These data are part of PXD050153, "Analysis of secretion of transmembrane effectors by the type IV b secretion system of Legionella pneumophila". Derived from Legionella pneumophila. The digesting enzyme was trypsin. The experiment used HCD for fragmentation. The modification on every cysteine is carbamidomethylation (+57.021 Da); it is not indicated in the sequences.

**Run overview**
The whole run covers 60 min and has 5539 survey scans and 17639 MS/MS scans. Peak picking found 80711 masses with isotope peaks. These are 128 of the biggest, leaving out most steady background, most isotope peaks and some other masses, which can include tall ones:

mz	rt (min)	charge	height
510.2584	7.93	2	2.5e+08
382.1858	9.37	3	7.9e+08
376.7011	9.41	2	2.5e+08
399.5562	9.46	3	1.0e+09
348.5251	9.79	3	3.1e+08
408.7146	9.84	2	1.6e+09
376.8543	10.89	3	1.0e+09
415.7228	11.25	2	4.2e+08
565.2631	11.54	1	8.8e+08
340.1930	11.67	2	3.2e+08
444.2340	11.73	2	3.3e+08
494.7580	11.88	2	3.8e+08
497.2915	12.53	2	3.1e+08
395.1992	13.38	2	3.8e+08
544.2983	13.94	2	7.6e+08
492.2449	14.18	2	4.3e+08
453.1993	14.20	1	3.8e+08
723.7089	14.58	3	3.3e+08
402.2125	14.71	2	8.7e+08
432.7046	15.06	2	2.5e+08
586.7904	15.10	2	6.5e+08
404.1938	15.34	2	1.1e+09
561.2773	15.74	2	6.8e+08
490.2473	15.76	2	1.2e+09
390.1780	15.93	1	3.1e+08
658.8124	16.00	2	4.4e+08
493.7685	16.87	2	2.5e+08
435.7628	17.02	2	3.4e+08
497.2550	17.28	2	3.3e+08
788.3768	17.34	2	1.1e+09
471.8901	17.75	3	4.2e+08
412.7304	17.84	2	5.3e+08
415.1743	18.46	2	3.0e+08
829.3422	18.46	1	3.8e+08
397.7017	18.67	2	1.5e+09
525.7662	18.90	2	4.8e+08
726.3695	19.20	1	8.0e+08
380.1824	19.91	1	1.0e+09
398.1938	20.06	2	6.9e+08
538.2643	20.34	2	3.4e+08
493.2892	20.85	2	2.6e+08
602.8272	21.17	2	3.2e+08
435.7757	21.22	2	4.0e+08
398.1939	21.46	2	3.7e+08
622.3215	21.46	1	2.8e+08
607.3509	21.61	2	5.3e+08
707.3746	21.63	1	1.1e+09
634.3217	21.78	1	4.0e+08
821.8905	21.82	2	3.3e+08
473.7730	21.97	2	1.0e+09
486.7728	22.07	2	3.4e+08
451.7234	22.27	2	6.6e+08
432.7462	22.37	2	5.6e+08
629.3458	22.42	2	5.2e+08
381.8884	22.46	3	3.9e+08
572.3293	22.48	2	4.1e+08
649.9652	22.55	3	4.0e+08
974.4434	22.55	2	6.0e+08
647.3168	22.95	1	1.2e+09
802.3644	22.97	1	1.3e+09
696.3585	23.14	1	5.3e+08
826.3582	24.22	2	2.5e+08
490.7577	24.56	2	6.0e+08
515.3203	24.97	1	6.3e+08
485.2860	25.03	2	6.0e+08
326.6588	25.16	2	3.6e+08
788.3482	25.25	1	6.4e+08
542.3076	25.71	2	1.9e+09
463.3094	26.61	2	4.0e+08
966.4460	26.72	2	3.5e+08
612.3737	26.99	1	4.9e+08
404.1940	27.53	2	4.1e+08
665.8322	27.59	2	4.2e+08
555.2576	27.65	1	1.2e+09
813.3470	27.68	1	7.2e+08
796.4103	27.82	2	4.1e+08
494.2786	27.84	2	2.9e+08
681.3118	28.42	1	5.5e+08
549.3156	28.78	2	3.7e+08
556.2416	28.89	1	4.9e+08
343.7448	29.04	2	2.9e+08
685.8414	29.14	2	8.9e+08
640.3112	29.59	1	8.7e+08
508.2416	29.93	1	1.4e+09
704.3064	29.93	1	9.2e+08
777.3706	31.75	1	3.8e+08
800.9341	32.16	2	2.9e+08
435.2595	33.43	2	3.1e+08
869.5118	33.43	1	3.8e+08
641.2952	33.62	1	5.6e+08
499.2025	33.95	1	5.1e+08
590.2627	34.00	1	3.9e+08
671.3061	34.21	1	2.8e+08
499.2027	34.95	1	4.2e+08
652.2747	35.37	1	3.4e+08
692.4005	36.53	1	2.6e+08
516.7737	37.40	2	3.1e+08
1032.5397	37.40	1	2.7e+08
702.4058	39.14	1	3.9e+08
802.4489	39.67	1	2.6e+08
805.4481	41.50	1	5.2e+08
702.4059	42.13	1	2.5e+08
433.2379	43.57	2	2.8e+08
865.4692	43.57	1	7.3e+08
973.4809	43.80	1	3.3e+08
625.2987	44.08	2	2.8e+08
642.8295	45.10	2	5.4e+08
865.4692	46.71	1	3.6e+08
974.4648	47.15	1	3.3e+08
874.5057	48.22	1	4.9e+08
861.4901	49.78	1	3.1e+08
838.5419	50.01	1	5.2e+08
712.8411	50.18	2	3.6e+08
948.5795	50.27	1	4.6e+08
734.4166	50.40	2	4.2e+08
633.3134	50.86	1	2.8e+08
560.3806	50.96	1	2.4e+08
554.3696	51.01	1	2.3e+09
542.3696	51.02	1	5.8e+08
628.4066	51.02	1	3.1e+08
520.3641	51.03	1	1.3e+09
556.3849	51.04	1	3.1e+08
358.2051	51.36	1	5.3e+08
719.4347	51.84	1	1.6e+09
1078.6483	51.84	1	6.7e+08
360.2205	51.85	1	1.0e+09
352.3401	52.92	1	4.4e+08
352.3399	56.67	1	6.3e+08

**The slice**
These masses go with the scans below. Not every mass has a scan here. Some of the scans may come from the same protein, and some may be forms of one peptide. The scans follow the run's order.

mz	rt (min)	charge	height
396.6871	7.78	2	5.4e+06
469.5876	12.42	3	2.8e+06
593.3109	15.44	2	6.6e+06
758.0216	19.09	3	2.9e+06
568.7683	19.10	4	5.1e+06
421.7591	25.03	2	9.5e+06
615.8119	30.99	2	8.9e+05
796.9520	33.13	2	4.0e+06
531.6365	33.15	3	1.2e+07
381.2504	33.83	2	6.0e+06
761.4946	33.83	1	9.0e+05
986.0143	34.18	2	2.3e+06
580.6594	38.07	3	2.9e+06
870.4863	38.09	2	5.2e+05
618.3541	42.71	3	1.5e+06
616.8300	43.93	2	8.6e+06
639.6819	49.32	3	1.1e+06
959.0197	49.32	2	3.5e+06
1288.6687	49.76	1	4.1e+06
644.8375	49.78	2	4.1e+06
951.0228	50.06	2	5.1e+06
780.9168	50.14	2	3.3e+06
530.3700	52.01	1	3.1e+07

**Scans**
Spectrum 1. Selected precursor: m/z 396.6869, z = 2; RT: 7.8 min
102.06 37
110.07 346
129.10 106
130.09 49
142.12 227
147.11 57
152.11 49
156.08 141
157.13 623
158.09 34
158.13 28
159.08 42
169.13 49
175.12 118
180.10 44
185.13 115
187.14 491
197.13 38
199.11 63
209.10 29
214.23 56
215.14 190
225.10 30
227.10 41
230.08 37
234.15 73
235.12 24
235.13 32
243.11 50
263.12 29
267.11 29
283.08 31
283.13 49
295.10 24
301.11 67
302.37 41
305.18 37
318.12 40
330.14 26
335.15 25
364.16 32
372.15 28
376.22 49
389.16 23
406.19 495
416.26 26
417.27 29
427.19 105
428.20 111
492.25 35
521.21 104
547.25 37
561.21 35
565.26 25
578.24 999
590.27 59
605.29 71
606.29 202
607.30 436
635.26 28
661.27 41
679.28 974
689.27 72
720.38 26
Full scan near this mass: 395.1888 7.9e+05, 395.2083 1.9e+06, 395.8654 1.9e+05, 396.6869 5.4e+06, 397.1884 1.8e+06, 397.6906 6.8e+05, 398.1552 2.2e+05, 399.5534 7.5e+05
Peptide: ITGDACR
Reliability: 99%
From: Protein-L-isoaspartate O-methyltransferase (pcm, A0A378K231)
Matched peaks:
y1-NH3: 158.09
int(TG): 159.08
y1: 175.12
a2: 187.14
b2-H2O: 197.13
b2: 215.14
y2-NH3: 318.12
y2: 335.15
y3-NH3: 389.16
y3: 406.19
y4: 521.21
y5-NH3: 561.21
y5: 578.24
y6-H2O: 661.27
y6: 679.28

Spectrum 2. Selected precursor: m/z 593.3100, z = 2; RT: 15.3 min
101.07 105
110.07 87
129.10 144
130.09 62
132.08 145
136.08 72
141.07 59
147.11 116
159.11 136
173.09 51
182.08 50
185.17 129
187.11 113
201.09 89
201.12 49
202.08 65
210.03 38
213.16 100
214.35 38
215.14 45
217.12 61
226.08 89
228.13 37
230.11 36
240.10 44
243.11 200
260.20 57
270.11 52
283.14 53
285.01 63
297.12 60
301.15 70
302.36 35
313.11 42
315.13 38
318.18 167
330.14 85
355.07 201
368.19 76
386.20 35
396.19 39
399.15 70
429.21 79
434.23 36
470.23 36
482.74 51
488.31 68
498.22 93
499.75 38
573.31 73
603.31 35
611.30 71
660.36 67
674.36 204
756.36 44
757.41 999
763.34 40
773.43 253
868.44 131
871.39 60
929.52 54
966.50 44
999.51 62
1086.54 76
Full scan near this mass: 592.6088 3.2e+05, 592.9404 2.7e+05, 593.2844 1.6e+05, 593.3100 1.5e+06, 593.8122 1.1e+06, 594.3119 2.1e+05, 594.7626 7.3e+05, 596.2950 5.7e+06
Peptide: VSNQPGDEVLK
Reliability: 99%
From: Sel1 repeat family protein (JBJ86_03240, A0AAN5PG60)
Matched peaks:
Q immonium: 101.07
y1-H2O: 129.10
y1-NH3: 130.09
y1: 147.11
a2: 159.11
b2: 187.11
y2: 260.20
int(PGD): 270.11
b3-H2O: 283.14
b3: 301.15
int(SNQ): 330.14
int(PGDE): 399.15
b4: 429.21
y8-H2O++: 434.23
y4: 488.31
int(PGDEV): 498.22
int(PGDEVL): 611.30
y6: 660.36
y7: 757.41
y8-NH3: 868.44
y9: 999.51
y10: 1086.54

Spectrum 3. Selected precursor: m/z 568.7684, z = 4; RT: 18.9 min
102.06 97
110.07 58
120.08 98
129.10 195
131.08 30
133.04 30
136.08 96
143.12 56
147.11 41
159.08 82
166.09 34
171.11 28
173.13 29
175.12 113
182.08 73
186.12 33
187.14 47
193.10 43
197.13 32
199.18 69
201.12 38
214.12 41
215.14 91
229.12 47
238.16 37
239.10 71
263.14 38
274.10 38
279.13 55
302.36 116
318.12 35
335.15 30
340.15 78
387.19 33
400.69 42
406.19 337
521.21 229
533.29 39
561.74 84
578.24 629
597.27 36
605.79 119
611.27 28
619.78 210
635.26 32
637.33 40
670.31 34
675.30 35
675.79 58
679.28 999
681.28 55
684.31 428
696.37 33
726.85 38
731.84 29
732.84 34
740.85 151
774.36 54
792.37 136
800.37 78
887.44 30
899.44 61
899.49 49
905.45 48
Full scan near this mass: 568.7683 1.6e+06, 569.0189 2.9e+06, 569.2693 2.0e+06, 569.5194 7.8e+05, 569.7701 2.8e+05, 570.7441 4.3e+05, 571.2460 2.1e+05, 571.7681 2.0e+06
Compared with scan 1, this peptide measures about 1479.69 Da heavier. Shared peaks include that scan's y1, y2, y3, y4, y5 and y6.
Peptide: KLEEHNCNNVELITGDACR
Reliability: 99%
From: Protein-L-isoaspartate O-methyltransferase (pcm, A0A378K231)
Matched peaks:
E immonium: 102.06
H immonium: 110.07
int(TG-CO): 131.08
C(cam) immonium: 133.04
int(TG): 159.08
y1: 175.12
int(NV-CO): 186.12
int(IT-CO): 187.14
int(IT-H2O): 197.13
int(VE-CO): 201.12
int(NV): 214.12
int(IT): 215.14
int(VE): 229.12
int(TGD): 274.10
y2-NH3: 318.12
y2: 335.15
y6++: 340.15
int(ITGD): 387.19
y3: 406.19
y4: 521.21
b9-NH3++: 561.74
y5: 578.24
b10-NH3++: 611.27
b10++: 619.78
b5: 637.33
b11-H2O++: 675.30
b11-NH3++: 675.79
y6: 679.28
b11++: 684.31
b12-H2O++: 731.84
b12++: 740.85
y7-H2O: 774.36
y7: 792.37
y8-H2O: 887.44
y8: 905.45

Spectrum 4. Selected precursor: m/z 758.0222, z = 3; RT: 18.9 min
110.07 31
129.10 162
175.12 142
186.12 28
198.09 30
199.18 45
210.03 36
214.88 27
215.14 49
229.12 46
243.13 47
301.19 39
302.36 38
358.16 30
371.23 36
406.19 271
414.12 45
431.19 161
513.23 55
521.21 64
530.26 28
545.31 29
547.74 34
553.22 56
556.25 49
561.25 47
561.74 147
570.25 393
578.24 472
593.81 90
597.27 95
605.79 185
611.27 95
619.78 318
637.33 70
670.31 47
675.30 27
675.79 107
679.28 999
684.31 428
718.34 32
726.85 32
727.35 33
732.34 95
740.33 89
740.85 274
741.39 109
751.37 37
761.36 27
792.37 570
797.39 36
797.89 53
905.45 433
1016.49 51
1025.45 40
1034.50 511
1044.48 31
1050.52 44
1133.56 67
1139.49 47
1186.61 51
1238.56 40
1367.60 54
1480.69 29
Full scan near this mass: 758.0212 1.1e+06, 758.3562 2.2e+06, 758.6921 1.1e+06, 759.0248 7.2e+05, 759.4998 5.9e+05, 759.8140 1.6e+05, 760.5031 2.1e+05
The same neutral mass as scan 3, in a different charge state and at about the same time. The peaks in common include that scan's b12++, y1, y3, y4, y5, y6, y7 and y8.
Peptide: KLEEHNCNNVELITGDACR
Reliability: 99%
From: Protein-L-isoaspartate O-methyltransferase (pcm, A0A378K231)
Matched peaks:
H immonium: 110.07
y1: 175.12
int(IT): 215.14
int(VE): 229.12
int(LE): 243.13
b3: 371.23
y3: 406.19
b8++: 513.23
y4: 521.21
b9-H2O++: 561.25
b9-NH3++: 561.74
b9++: 570.25
y5: 578.24
b10-NH3++: 611.27
b10++: 619.78
b5: 637.33
b11-H2O++: 675.30
b11-NH3++: 675.79
y6: 679.28
b11++: 684.31
b12-NH3++: 732.34
b12++: 740.85
b6: 751.37
y7: 792.37
b13++: 797.39
b13++ 13C: 797.89
y8: 905.45
y9-H2O: 1016.49
b8: 1025.45
y9: 1034.50
y10: 1133.56
b9: 1139.49
b10: 1238.56
b11: 1367.60
b12: 1480.69

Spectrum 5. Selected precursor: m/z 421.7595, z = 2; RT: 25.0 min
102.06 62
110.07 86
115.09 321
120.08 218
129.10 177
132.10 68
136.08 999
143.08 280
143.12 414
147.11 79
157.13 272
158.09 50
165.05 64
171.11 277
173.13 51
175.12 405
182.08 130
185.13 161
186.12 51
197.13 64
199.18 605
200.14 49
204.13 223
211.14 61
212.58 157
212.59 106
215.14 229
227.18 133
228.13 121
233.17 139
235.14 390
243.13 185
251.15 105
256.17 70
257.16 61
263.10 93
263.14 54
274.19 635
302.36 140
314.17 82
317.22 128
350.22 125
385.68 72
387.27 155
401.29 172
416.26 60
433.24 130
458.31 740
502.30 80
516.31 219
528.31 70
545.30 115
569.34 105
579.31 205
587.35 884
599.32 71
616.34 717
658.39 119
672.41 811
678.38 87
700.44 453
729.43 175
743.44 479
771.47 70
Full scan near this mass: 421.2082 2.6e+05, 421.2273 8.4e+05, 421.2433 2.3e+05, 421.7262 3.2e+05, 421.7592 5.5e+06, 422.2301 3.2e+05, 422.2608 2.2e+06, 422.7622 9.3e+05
Peptide: AALEALVR
Reliability: 99%
From: Enoyl-[acyl-carrier-protein] reductase FabL (fabL, A0AAN5Q458)
Matched peaks:
E immonium: 102.06
a2: 115.09
b2: 143.08
y1-NH3: 158.09
y1: 175.12
b3: 256.17
y2-NH3: 257.16
y2: 274.19
int(ALE): 314.17
y3: 387.27
y4: 458.31
y5-H2O: 569.34
y5: 587.35
y6: 700.44
y7: 771.47

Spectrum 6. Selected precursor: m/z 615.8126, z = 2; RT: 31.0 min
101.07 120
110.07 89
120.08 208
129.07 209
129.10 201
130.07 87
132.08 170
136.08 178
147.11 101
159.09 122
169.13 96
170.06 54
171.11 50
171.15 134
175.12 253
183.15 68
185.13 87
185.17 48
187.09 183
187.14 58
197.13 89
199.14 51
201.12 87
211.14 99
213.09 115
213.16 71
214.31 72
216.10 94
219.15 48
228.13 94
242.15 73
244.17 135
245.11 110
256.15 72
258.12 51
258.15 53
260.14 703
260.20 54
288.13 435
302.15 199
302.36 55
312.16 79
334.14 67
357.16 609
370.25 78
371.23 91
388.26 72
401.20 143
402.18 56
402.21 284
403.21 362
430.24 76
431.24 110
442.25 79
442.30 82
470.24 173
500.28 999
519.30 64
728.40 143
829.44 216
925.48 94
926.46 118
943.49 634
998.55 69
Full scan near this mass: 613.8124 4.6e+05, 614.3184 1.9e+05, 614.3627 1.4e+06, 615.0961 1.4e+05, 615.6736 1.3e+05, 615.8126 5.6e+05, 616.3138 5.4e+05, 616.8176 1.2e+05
Peptide: TWNTLDPIDR
Reliability: 85%
From: Type II secretion system protein J (xcpW, A0A130ZQS3)
Matched peaks:
W immonium: 159.09
y1: 175.12
a2: 260.14
b2: 288.13
b3: 402.18
y4: 500.28
y6: 728.40
y7: 829.44
y8-H2O: 925.48
y8-NH3: 926.46
y8: 943.49

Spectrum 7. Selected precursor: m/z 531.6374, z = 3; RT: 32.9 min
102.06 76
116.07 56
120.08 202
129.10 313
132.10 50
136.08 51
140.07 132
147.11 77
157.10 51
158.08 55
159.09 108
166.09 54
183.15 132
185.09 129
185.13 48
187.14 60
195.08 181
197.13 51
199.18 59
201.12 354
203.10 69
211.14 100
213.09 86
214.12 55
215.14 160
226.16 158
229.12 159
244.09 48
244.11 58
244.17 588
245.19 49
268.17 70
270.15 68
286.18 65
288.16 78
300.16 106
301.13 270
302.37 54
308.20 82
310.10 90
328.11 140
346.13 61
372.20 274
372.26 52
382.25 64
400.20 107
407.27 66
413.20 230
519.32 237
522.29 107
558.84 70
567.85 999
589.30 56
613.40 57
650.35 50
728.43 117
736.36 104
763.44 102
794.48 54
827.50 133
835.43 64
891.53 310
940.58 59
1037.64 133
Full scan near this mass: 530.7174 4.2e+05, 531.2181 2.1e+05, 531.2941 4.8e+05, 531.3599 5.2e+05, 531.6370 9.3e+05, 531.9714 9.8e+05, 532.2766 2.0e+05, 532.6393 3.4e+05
Peptide: ETDIPPLVDQLKPK
Reliability: 99%
From: Protein-L-isoaspartate O-methyltransferase (pcm, A0A378K231)
Matched peaks:
a1: 102.06
y1-H2O: 129.10
y1: 147.11
a2: 203.10
b2-H2O: 213.09
y2-H2O: 226.16
y2: 244.17
int(IPP): 308.20
b3-H2O: 328.11
b3: 346.13
y3: 372.26
int(PPLV): 407.27
y9++: 519.32
int(PPLVD): 522.29
y10-H2O++: 558.84
y10++: 567.85
y5: 613.40
int(PPLVDQ): 650.35
y6: 728.43
y7: 827.50
y8: 940.58
y9: 1037.64

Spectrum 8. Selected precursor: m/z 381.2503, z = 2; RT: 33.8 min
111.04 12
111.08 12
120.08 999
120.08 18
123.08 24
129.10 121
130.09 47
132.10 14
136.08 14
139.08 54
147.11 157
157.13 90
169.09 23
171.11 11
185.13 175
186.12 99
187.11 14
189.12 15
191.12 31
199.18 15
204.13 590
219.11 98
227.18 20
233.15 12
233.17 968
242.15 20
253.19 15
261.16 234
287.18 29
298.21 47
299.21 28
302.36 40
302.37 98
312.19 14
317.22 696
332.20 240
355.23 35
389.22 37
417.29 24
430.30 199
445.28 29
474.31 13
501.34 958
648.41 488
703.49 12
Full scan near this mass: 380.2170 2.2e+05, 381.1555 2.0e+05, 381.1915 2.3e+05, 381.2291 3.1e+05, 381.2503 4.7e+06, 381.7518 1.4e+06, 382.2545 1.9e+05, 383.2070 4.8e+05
Peptide: LFAILGK
Reliability: 99%
From: Protein-L-isoaspartate O-methyltransferase (pcm, A0A378K231)
Matched peaks:
F immonium: 120.08
y1-H2O: 129.10
y1-NH3: 130.09
y1: 147.11
int(AI-CO): 157.13
int(LG): 171.11
int(AI): 185.13
y2-H2O: 186.12
y2-NH3: 187.11
int(FA-CO): 191.12
int(IL-CO): 199.18
y2: 204.13
int(FA): 219.11
int(IL): 227.18
a2: 233.17
b2: 261.16
int(AIL): 298.21
y3-H2O: 299.21
y3: 317.22
b3: 332.20
int(AILG): 355.23
a4: 417.29
y4: 430.30
b4: 445.28
y5: 501.34
y6: 648.41

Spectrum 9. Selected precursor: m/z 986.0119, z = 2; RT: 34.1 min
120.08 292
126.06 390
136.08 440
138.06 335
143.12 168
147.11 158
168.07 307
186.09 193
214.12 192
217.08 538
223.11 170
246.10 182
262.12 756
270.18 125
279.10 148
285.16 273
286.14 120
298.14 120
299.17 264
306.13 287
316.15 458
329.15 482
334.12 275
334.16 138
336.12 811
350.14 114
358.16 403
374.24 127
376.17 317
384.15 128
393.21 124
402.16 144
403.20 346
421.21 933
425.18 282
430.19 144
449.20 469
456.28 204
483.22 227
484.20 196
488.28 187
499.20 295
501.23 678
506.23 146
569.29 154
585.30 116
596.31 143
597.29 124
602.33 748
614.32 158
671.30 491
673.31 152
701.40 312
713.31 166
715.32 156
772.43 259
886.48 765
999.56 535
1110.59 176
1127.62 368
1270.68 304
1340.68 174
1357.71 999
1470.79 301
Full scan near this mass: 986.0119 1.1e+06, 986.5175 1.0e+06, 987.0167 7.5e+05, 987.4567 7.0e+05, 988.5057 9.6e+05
Peptide: no confident match

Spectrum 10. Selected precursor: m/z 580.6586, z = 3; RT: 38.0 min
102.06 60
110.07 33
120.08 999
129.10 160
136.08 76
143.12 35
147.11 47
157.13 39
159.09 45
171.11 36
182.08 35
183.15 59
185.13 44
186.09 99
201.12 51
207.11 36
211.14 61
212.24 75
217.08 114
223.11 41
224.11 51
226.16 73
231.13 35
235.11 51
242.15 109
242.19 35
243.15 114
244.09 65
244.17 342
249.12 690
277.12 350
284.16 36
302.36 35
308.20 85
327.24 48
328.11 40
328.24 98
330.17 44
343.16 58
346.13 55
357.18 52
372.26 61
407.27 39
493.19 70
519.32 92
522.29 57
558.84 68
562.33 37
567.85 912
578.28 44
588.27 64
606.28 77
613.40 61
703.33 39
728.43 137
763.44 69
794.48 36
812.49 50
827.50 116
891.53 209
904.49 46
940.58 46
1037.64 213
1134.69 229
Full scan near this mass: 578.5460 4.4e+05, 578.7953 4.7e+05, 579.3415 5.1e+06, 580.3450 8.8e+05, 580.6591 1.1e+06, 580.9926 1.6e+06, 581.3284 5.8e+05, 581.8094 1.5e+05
Relative to scan 7, this peptide measures about 147.06 Da heavier. Shared peaks include scan 7's y3, y5, y6, y7, y8, y9, y9++ and y10++. Moved by the same mass: scan 7's b3 to 493.19 (b4 here).
Peptide: FETDIPPLVDQLKPK
Reliability: 99%
From: Protein-L-isoaspartate O-methyltransferase (pcm, A0A378K231)
Matched peaks:
E immonium: 102.06
F immonium: 120.08
y1-H2O: 129.10
y1: 147.11
int(IP-CO): 183.15
int(IP): 211.14
int(TD): 217.08
y2-H2O: 226.16
int(QL): 242.15
int(LK): 242.19
int(DQ): 244.09
y2: 244.17
a2: 249.12
b2: 277.12
int(IPP): 308.20
int(ETD-H2O): 328.11
int(TDI): 330.17
int(VDQ): 343.16
int(ETD): 346.13
int(DQL): 357.18
y3: 372.26
int(PPLV): 407.27
b4: 493.19
y9++: 519.32
int(PPLVD): 522.29
y10-H2O++: 558.84
y10++: 567.85
a5: 578.28
b5-H2O: 588.27
b5: 606.28
y5: 613.40
b6: 703.33
y6: 728.43
y7: 827.50
y8: 940.58
y9: 1037.64
y10: 1134.69

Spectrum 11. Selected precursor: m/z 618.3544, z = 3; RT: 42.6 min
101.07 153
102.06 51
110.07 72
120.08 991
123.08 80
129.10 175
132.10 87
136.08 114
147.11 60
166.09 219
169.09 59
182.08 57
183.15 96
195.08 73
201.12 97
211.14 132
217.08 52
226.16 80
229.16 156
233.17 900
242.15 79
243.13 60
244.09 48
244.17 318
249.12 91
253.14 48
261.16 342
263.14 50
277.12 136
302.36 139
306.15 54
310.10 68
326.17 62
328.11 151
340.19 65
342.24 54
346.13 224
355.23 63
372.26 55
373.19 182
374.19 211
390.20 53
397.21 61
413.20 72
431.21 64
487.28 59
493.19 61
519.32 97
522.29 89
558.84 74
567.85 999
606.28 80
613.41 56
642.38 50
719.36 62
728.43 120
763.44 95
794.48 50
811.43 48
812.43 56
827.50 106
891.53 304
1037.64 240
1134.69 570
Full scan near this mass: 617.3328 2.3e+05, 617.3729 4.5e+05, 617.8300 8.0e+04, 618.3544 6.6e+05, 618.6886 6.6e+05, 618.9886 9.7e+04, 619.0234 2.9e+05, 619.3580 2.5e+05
Against scan 10, the neutral mass is about 113.09 Da heavier. Recurring here: that scan's y3, y5, y6, y7, y9, y9++, y10 and y10++. Moved by the same mass: that scan's b2 to 390.20 (b3 here), b4 to 606.28 (b5 here), b5 to 719.36 (b6 here).
Peptide: LFETDIPPLVDQLKPK
Reliability: 99%
From: Protein-L-isoaspartate O-methyltransferase (pcm, A0A378K231)
Matched peaks:
Q immonium: 101.07
E immonium: 102.06
F immonium: 120.08
y1-H2O: 129.10
y1: 147.11
int(IP-CO): 183.15
int(IP): 211.14
int(TD): 217.08
y2-H2O: 226.16
a2: 233.17
int(QL): 242.15
int(DQ): 244.09
y2: 244.17
int(FE-CO): 249.12
b2: 261.16
int(FE): 277.12
int(DIP): 326.17
int(ETD-H2O): 328.11
int(ETD): 346.13
y3-NH3: 355.23
y3: 372.26
b3: 390.20
int(FETD): 493.19
y9++: 519.32
int(PPLVD): 522.29
y10-H2O++: 558.84
y10++: 567.85
b5: 606.28
y5: 613.41
b6: 719.36
y6: 728.43
y7: 827.50
y9: 1037.64
y10: 1134.69

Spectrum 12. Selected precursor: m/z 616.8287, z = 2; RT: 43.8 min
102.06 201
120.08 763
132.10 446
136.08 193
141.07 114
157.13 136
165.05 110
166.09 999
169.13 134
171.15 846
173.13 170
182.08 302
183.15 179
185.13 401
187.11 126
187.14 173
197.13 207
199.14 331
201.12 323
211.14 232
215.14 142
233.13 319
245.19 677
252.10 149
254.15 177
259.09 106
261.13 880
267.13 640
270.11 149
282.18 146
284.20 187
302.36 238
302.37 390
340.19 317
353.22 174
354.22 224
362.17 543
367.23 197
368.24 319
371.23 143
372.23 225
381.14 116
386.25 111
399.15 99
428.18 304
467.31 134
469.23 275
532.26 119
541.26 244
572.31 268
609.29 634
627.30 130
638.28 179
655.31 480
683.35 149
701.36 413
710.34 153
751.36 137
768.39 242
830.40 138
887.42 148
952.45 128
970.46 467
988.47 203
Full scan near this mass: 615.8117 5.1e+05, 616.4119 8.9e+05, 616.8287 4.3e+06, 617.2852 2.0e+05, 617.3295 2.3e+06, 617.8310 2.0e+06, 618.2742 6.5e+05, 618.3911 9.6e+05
Peptide: M[Oxidation]LTPLEEGTIL
Reliability: 50%
Close rivals: M[Oxidation]LTPLEEGTII, 50%
From: Protein-L-isoaspartate O-methyltransferase (pcm, A0A378K231)
Matched peaks, assuming the first:
E immonium: 102.06
y1: 132.10
b2-CH4SO: 197.13
a2: 233.13
y2: 245.19
b2: 261.13
int(PLE): 340.19
b3: 362.17
int(PLEE): 469.23
b5: 572.31
int(PLEEGT): 627.30
b6-H2O: 683.35
b6: 701.36
b7: 830.40
b8: 887.42
b9-H2O: 970.46
b9: 988.47

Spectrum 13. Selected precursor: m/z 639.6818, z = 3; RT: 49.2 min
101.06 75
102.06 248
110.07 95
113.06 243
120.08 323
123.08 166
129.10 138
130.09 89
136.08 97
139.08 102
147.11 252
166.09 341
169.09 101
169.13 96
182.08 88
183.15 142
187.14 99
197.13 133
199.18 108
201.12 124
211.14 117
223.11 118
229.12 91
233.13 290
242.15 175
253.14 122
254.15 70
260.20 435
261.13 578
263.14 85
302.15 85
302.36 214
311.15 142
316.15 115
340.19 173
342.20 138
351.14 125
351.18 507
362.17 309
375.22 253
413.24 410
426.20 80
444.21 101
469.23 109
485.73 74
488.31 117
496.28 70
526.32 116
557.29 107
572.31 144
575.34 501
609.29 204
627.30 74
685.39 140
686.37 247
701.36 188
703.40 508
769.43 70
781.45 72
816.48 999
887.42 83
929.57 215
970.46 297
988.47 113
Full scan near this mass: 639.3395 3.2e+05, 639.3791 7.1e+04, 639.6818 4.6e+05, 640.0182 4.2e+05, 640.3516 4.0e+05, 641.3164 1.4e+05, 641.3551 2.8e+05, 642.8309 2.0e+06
Peptide: M[Oxidation]LTPLEEGTILQSLDLK
Reliability: 99%
From: Protein-L-isoaspartate O-methyltransferase (pcm, A0A378K231)
Matched peaks:
E immonium: 102.06
y1-H2O: 129.10
y1-NH3: 130.09
y1: 147.11
int(PL-CO): 183.15
b2-CH4SO: 197.13
int(SL): 201.12
int(PL): 211.14
int(LD): 229.12
a2: 233.13
int(LQ): 242.15
y2: 260.20
b2: 261.13
int(SLD): 316.15
int(PLE): 340.19
int(LDL): 342.20
b3: 362.17
y3: 375.22
int(QSLD): 444.21
int(PLEE): 469.23
y4: 488.31
b5: 572.31
y5: 575.34
int(PLEEGT): 627.30
y6-H2O: 685.39
y6-NH3: 686.37
b6: 701.36
y6: 703.40
y14-H2O++: 769.43
y7: 816.48
b8: 887.42
y8: 929.57
b9-H2O: 970.46
b9: 988.47

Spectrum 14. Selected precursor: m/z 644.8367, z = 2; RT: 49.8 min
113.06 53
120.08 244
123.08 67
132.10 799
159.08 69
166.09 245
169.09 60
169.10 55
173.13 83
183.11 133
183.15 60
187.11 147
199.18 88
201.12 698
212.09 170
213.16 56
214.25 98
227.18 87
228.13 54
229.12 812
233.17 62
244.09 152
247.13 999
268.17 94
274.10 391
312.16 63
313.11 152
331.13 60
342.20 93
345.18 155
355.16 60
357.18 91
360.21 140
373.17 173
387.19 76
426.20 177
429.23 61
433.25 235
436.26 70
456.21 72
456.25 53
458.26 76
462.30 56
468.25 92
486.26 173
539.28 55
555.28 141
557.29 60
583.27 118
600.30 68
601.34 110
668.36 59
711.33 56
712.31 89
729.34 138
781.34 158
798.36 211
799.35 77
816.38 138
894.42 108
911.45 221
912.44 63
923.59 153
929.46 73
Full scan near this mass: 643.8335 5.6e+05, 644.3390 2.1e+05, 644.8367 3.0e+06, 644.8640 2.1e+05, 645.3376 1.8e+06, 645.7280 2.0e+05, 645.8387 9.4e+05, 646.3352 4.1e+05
Peptide: TGDVLNESILDL
Reliability: 99%
From: Protein-L-isoaspartate O-methyltransferase (pcm, A0A378K231)
Matched peaks:
y1: 132.10
b2: 159.08
int(SI-CO): 173.13
int(SI-H2O): 183.11
int(IL-CO): 199.18
int(SI): 201.12
int(VL): 213.16
int(IL): 227.18
int(LN): 228.13
y2-H2O: 229.12
int(NE): 244.09
y2: 247.13
b3: 274.10
int(NES-H2O): 313.11
int(NES): 331.13
y3-H2O: 342.20
a4: 345.18
b4-H2O: 355.16
int(LNE): 357.18
y3: 360.21
b4: 373.17
int(SILD): 429.23
int(VLNE): 456.25
a5: 458.26
b5-H2O: 468.25
b5: 486.26
b6-NH3: 583.27
b6: 600.30
b7-H2O: 711.33
b7-NH3: 712.31
b7: 729.34
b8-H2O: 798.36
b8-NH3: 799.35
b8: 816.38
b9-H2O: 911.45
b9-NH3: 912.44
b9: 929.46

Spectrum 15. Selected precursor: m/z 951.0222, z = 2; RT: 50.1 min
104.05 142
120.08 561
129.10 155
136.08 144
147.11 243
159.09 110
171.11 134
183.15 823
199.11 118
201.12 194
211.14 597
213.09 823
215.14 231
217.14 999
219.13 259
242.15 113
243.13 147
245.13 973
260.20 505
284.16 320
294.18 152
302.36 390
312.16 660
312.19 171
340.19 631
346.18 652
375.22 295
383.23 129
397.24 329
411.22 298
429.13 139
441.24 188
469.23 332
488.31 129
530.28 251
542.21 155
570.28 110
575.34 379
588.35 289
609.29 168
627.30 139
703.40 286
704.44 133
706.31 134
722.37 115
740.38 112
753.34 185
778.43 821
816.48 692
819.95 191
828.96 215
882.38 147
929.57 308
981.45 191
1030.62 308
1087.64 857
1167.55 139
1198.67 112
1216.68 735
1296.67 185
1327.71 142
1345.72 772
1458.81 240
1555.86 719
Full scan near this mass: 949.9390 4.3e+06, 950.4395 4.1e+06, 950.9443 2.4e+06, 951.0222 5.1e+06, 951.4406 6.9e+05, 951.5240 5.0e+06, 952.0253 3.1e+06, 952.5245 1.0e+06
Compared with scan 13, this peptide measures about 15.99 Da lighter. Recurring here: that scan's y1, y2, y3, y4, y5, y6, y7 and y8. Moved by the same mass: that scan's b2 to 245.13, b3 to 346.18.
Peptide: MLTPLEEGTILQSLDLK
Reliability: 99%
From: Protein-L-isoaspartate O-methyltransferase (pcm, A0A378K231)
Matched peaks:
M immonium: 104.05
y1-H2O: 129.10
y1: 147.11
int(TP-CO): 171.11
int(PL-CO): 183.15
int(TP): 199.11
int(SL): 201.12
int(PL): 211.14
int(LT): 215.14
a2: 217.14
int(LQ): 242.15
int(LE): 243.13
b2: 245.13
y2: 260.20
int(LTP-H2O): 294.18
int(LTP): 312.19
int(PLE): 340.19
b3: 346.18
y3: 375.22
int(TPLE): 441.24
int(PLEE): 469.23
y4: 488.31
y5: 575.34
int(PLEEGT): 627.30
y6: 703.40
y14++: 778.43
y7: 816.48
y15-H2O++: 819.95
y15++: 828.96
y8: 929.57
y9: 1030.62
y10: 1087.64
y11-H2O: 1198.67
y11: 1216.68
y12-H2O: 1327.71
y12: 1345.72
y13: 1458.81
y14: 1555.86

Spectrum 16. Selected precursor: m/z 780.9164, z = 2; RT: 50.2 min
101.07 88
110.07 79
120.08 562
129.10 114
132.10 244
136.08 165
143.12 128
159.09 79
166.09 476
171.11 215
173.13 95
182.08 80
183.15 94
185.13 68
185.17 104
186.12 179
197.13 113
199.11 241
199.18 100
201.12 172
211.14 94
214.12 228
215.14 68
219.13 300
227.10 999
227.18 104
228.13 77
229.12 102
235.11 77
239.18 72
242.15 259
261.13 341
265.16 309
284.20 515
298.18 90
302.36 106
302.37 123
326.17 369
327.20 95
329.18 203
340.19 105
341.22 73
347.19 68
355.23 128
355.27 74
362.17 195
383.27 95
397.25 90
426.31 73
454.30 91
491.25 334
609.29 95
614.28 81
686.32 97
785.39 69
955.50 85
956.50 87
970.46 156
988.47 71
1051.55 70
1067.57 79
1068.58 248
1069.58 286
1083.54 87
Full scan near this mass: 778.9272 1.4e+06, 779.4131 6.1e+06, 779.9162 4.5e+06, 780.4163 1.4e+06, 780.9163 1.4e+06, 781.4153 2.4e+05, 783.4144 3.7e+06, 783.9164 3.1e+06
Against scan 13, the neutral mass is about 356.21 Da lighter. Shared peaks include scan 13's b2, b3 and b9. Moved by the same mass: scan 13's y4 to 132.10 (y1 here), y5 to 219.13 (y2 here), y6 to 347.19 (y3 here).
Peptide: M[Oxidation]LTPLEEGTILQSL
Reliability: 90%
From: Protein-L-isoaspartate O-methyltransferase (pcm, A0A378K231)
Matched peaks:
Q immonium: 101.07
y1: 132.10
b2-CH4SO: 197.13
y2-H2O: 201.12
y2: 219.13
b2: 261.13
b3-CH4SO: 298.18
y3-H2O: 329.18
y3: 347.19
b3: 362.17
b9-H2O: 970.46
b9: 988.47
b10-H2O: 1083.54

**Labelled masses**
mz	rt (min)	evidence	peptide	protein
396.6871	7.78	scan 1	ITGDACR	pcm
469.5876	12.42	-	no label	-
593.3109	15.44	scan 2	VSNQPGDEVLK	Sel1 repeat family protein (A0AAN5PG60)
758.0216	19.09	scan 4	KLEEHNCNNVELITGDACR	pcm
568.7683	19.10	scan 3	KLEEHNCNNVELITGDACR	pcm
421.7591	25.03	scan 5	AALEALVR	fabL
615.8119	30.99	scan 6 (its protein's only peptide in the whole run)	TWNTLDPIDR	xcpW (rests on one peptide)
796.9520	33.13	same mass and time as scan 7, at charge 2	ETDIPPLVDQLKPK	pcm
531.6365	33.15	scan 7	ETDIPPLVDQLKPK	pcm
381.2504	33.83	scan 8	LFAILGK	pcm
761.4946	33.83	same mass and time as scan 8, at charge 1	LFAILGK	pcm
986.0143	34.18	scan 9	no label	-
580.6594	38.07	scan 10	FETDIPPLVDQLKPK	pcm
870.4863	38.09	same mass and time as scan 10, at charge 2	FETDIPPLVDQLKPK	pcm
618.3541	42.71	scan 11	LFETDIPPLVDQLKPK	pcm
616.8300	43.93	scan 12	M[Oxidation]LTPLEEGTIL (I or L uncertain)	pcm
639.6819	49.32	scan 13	M[Oxidation]LTPLEEGTILQSLDLK	pcm
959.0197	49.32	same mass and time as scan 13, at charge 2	M[Oxidation]LTPLEEGTILQSLDLK	pcm
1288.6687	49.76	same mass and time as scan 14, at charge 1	TGDVLNESILDL	pcm
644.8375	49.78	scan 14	TGDVLNESILDL	pcm
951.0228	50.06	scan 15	MLTPLEEGTILQSLDLK	pcm
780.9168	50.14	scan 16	M[Oxidation]LTPLEEGTILQSL	pcm
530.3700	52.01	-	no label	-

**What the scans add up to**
- Scans 1, 3, 4, 7, 8, 10, 11, 12, 13, 14, 15 and 16: 10 peptides of Protein-L-isoaspartate O-methyltransferase (pcm, A0A378K231). These scans cover residues 24-35, 67-83, 125-143, 177-183 and 205-220 of its 224 residues.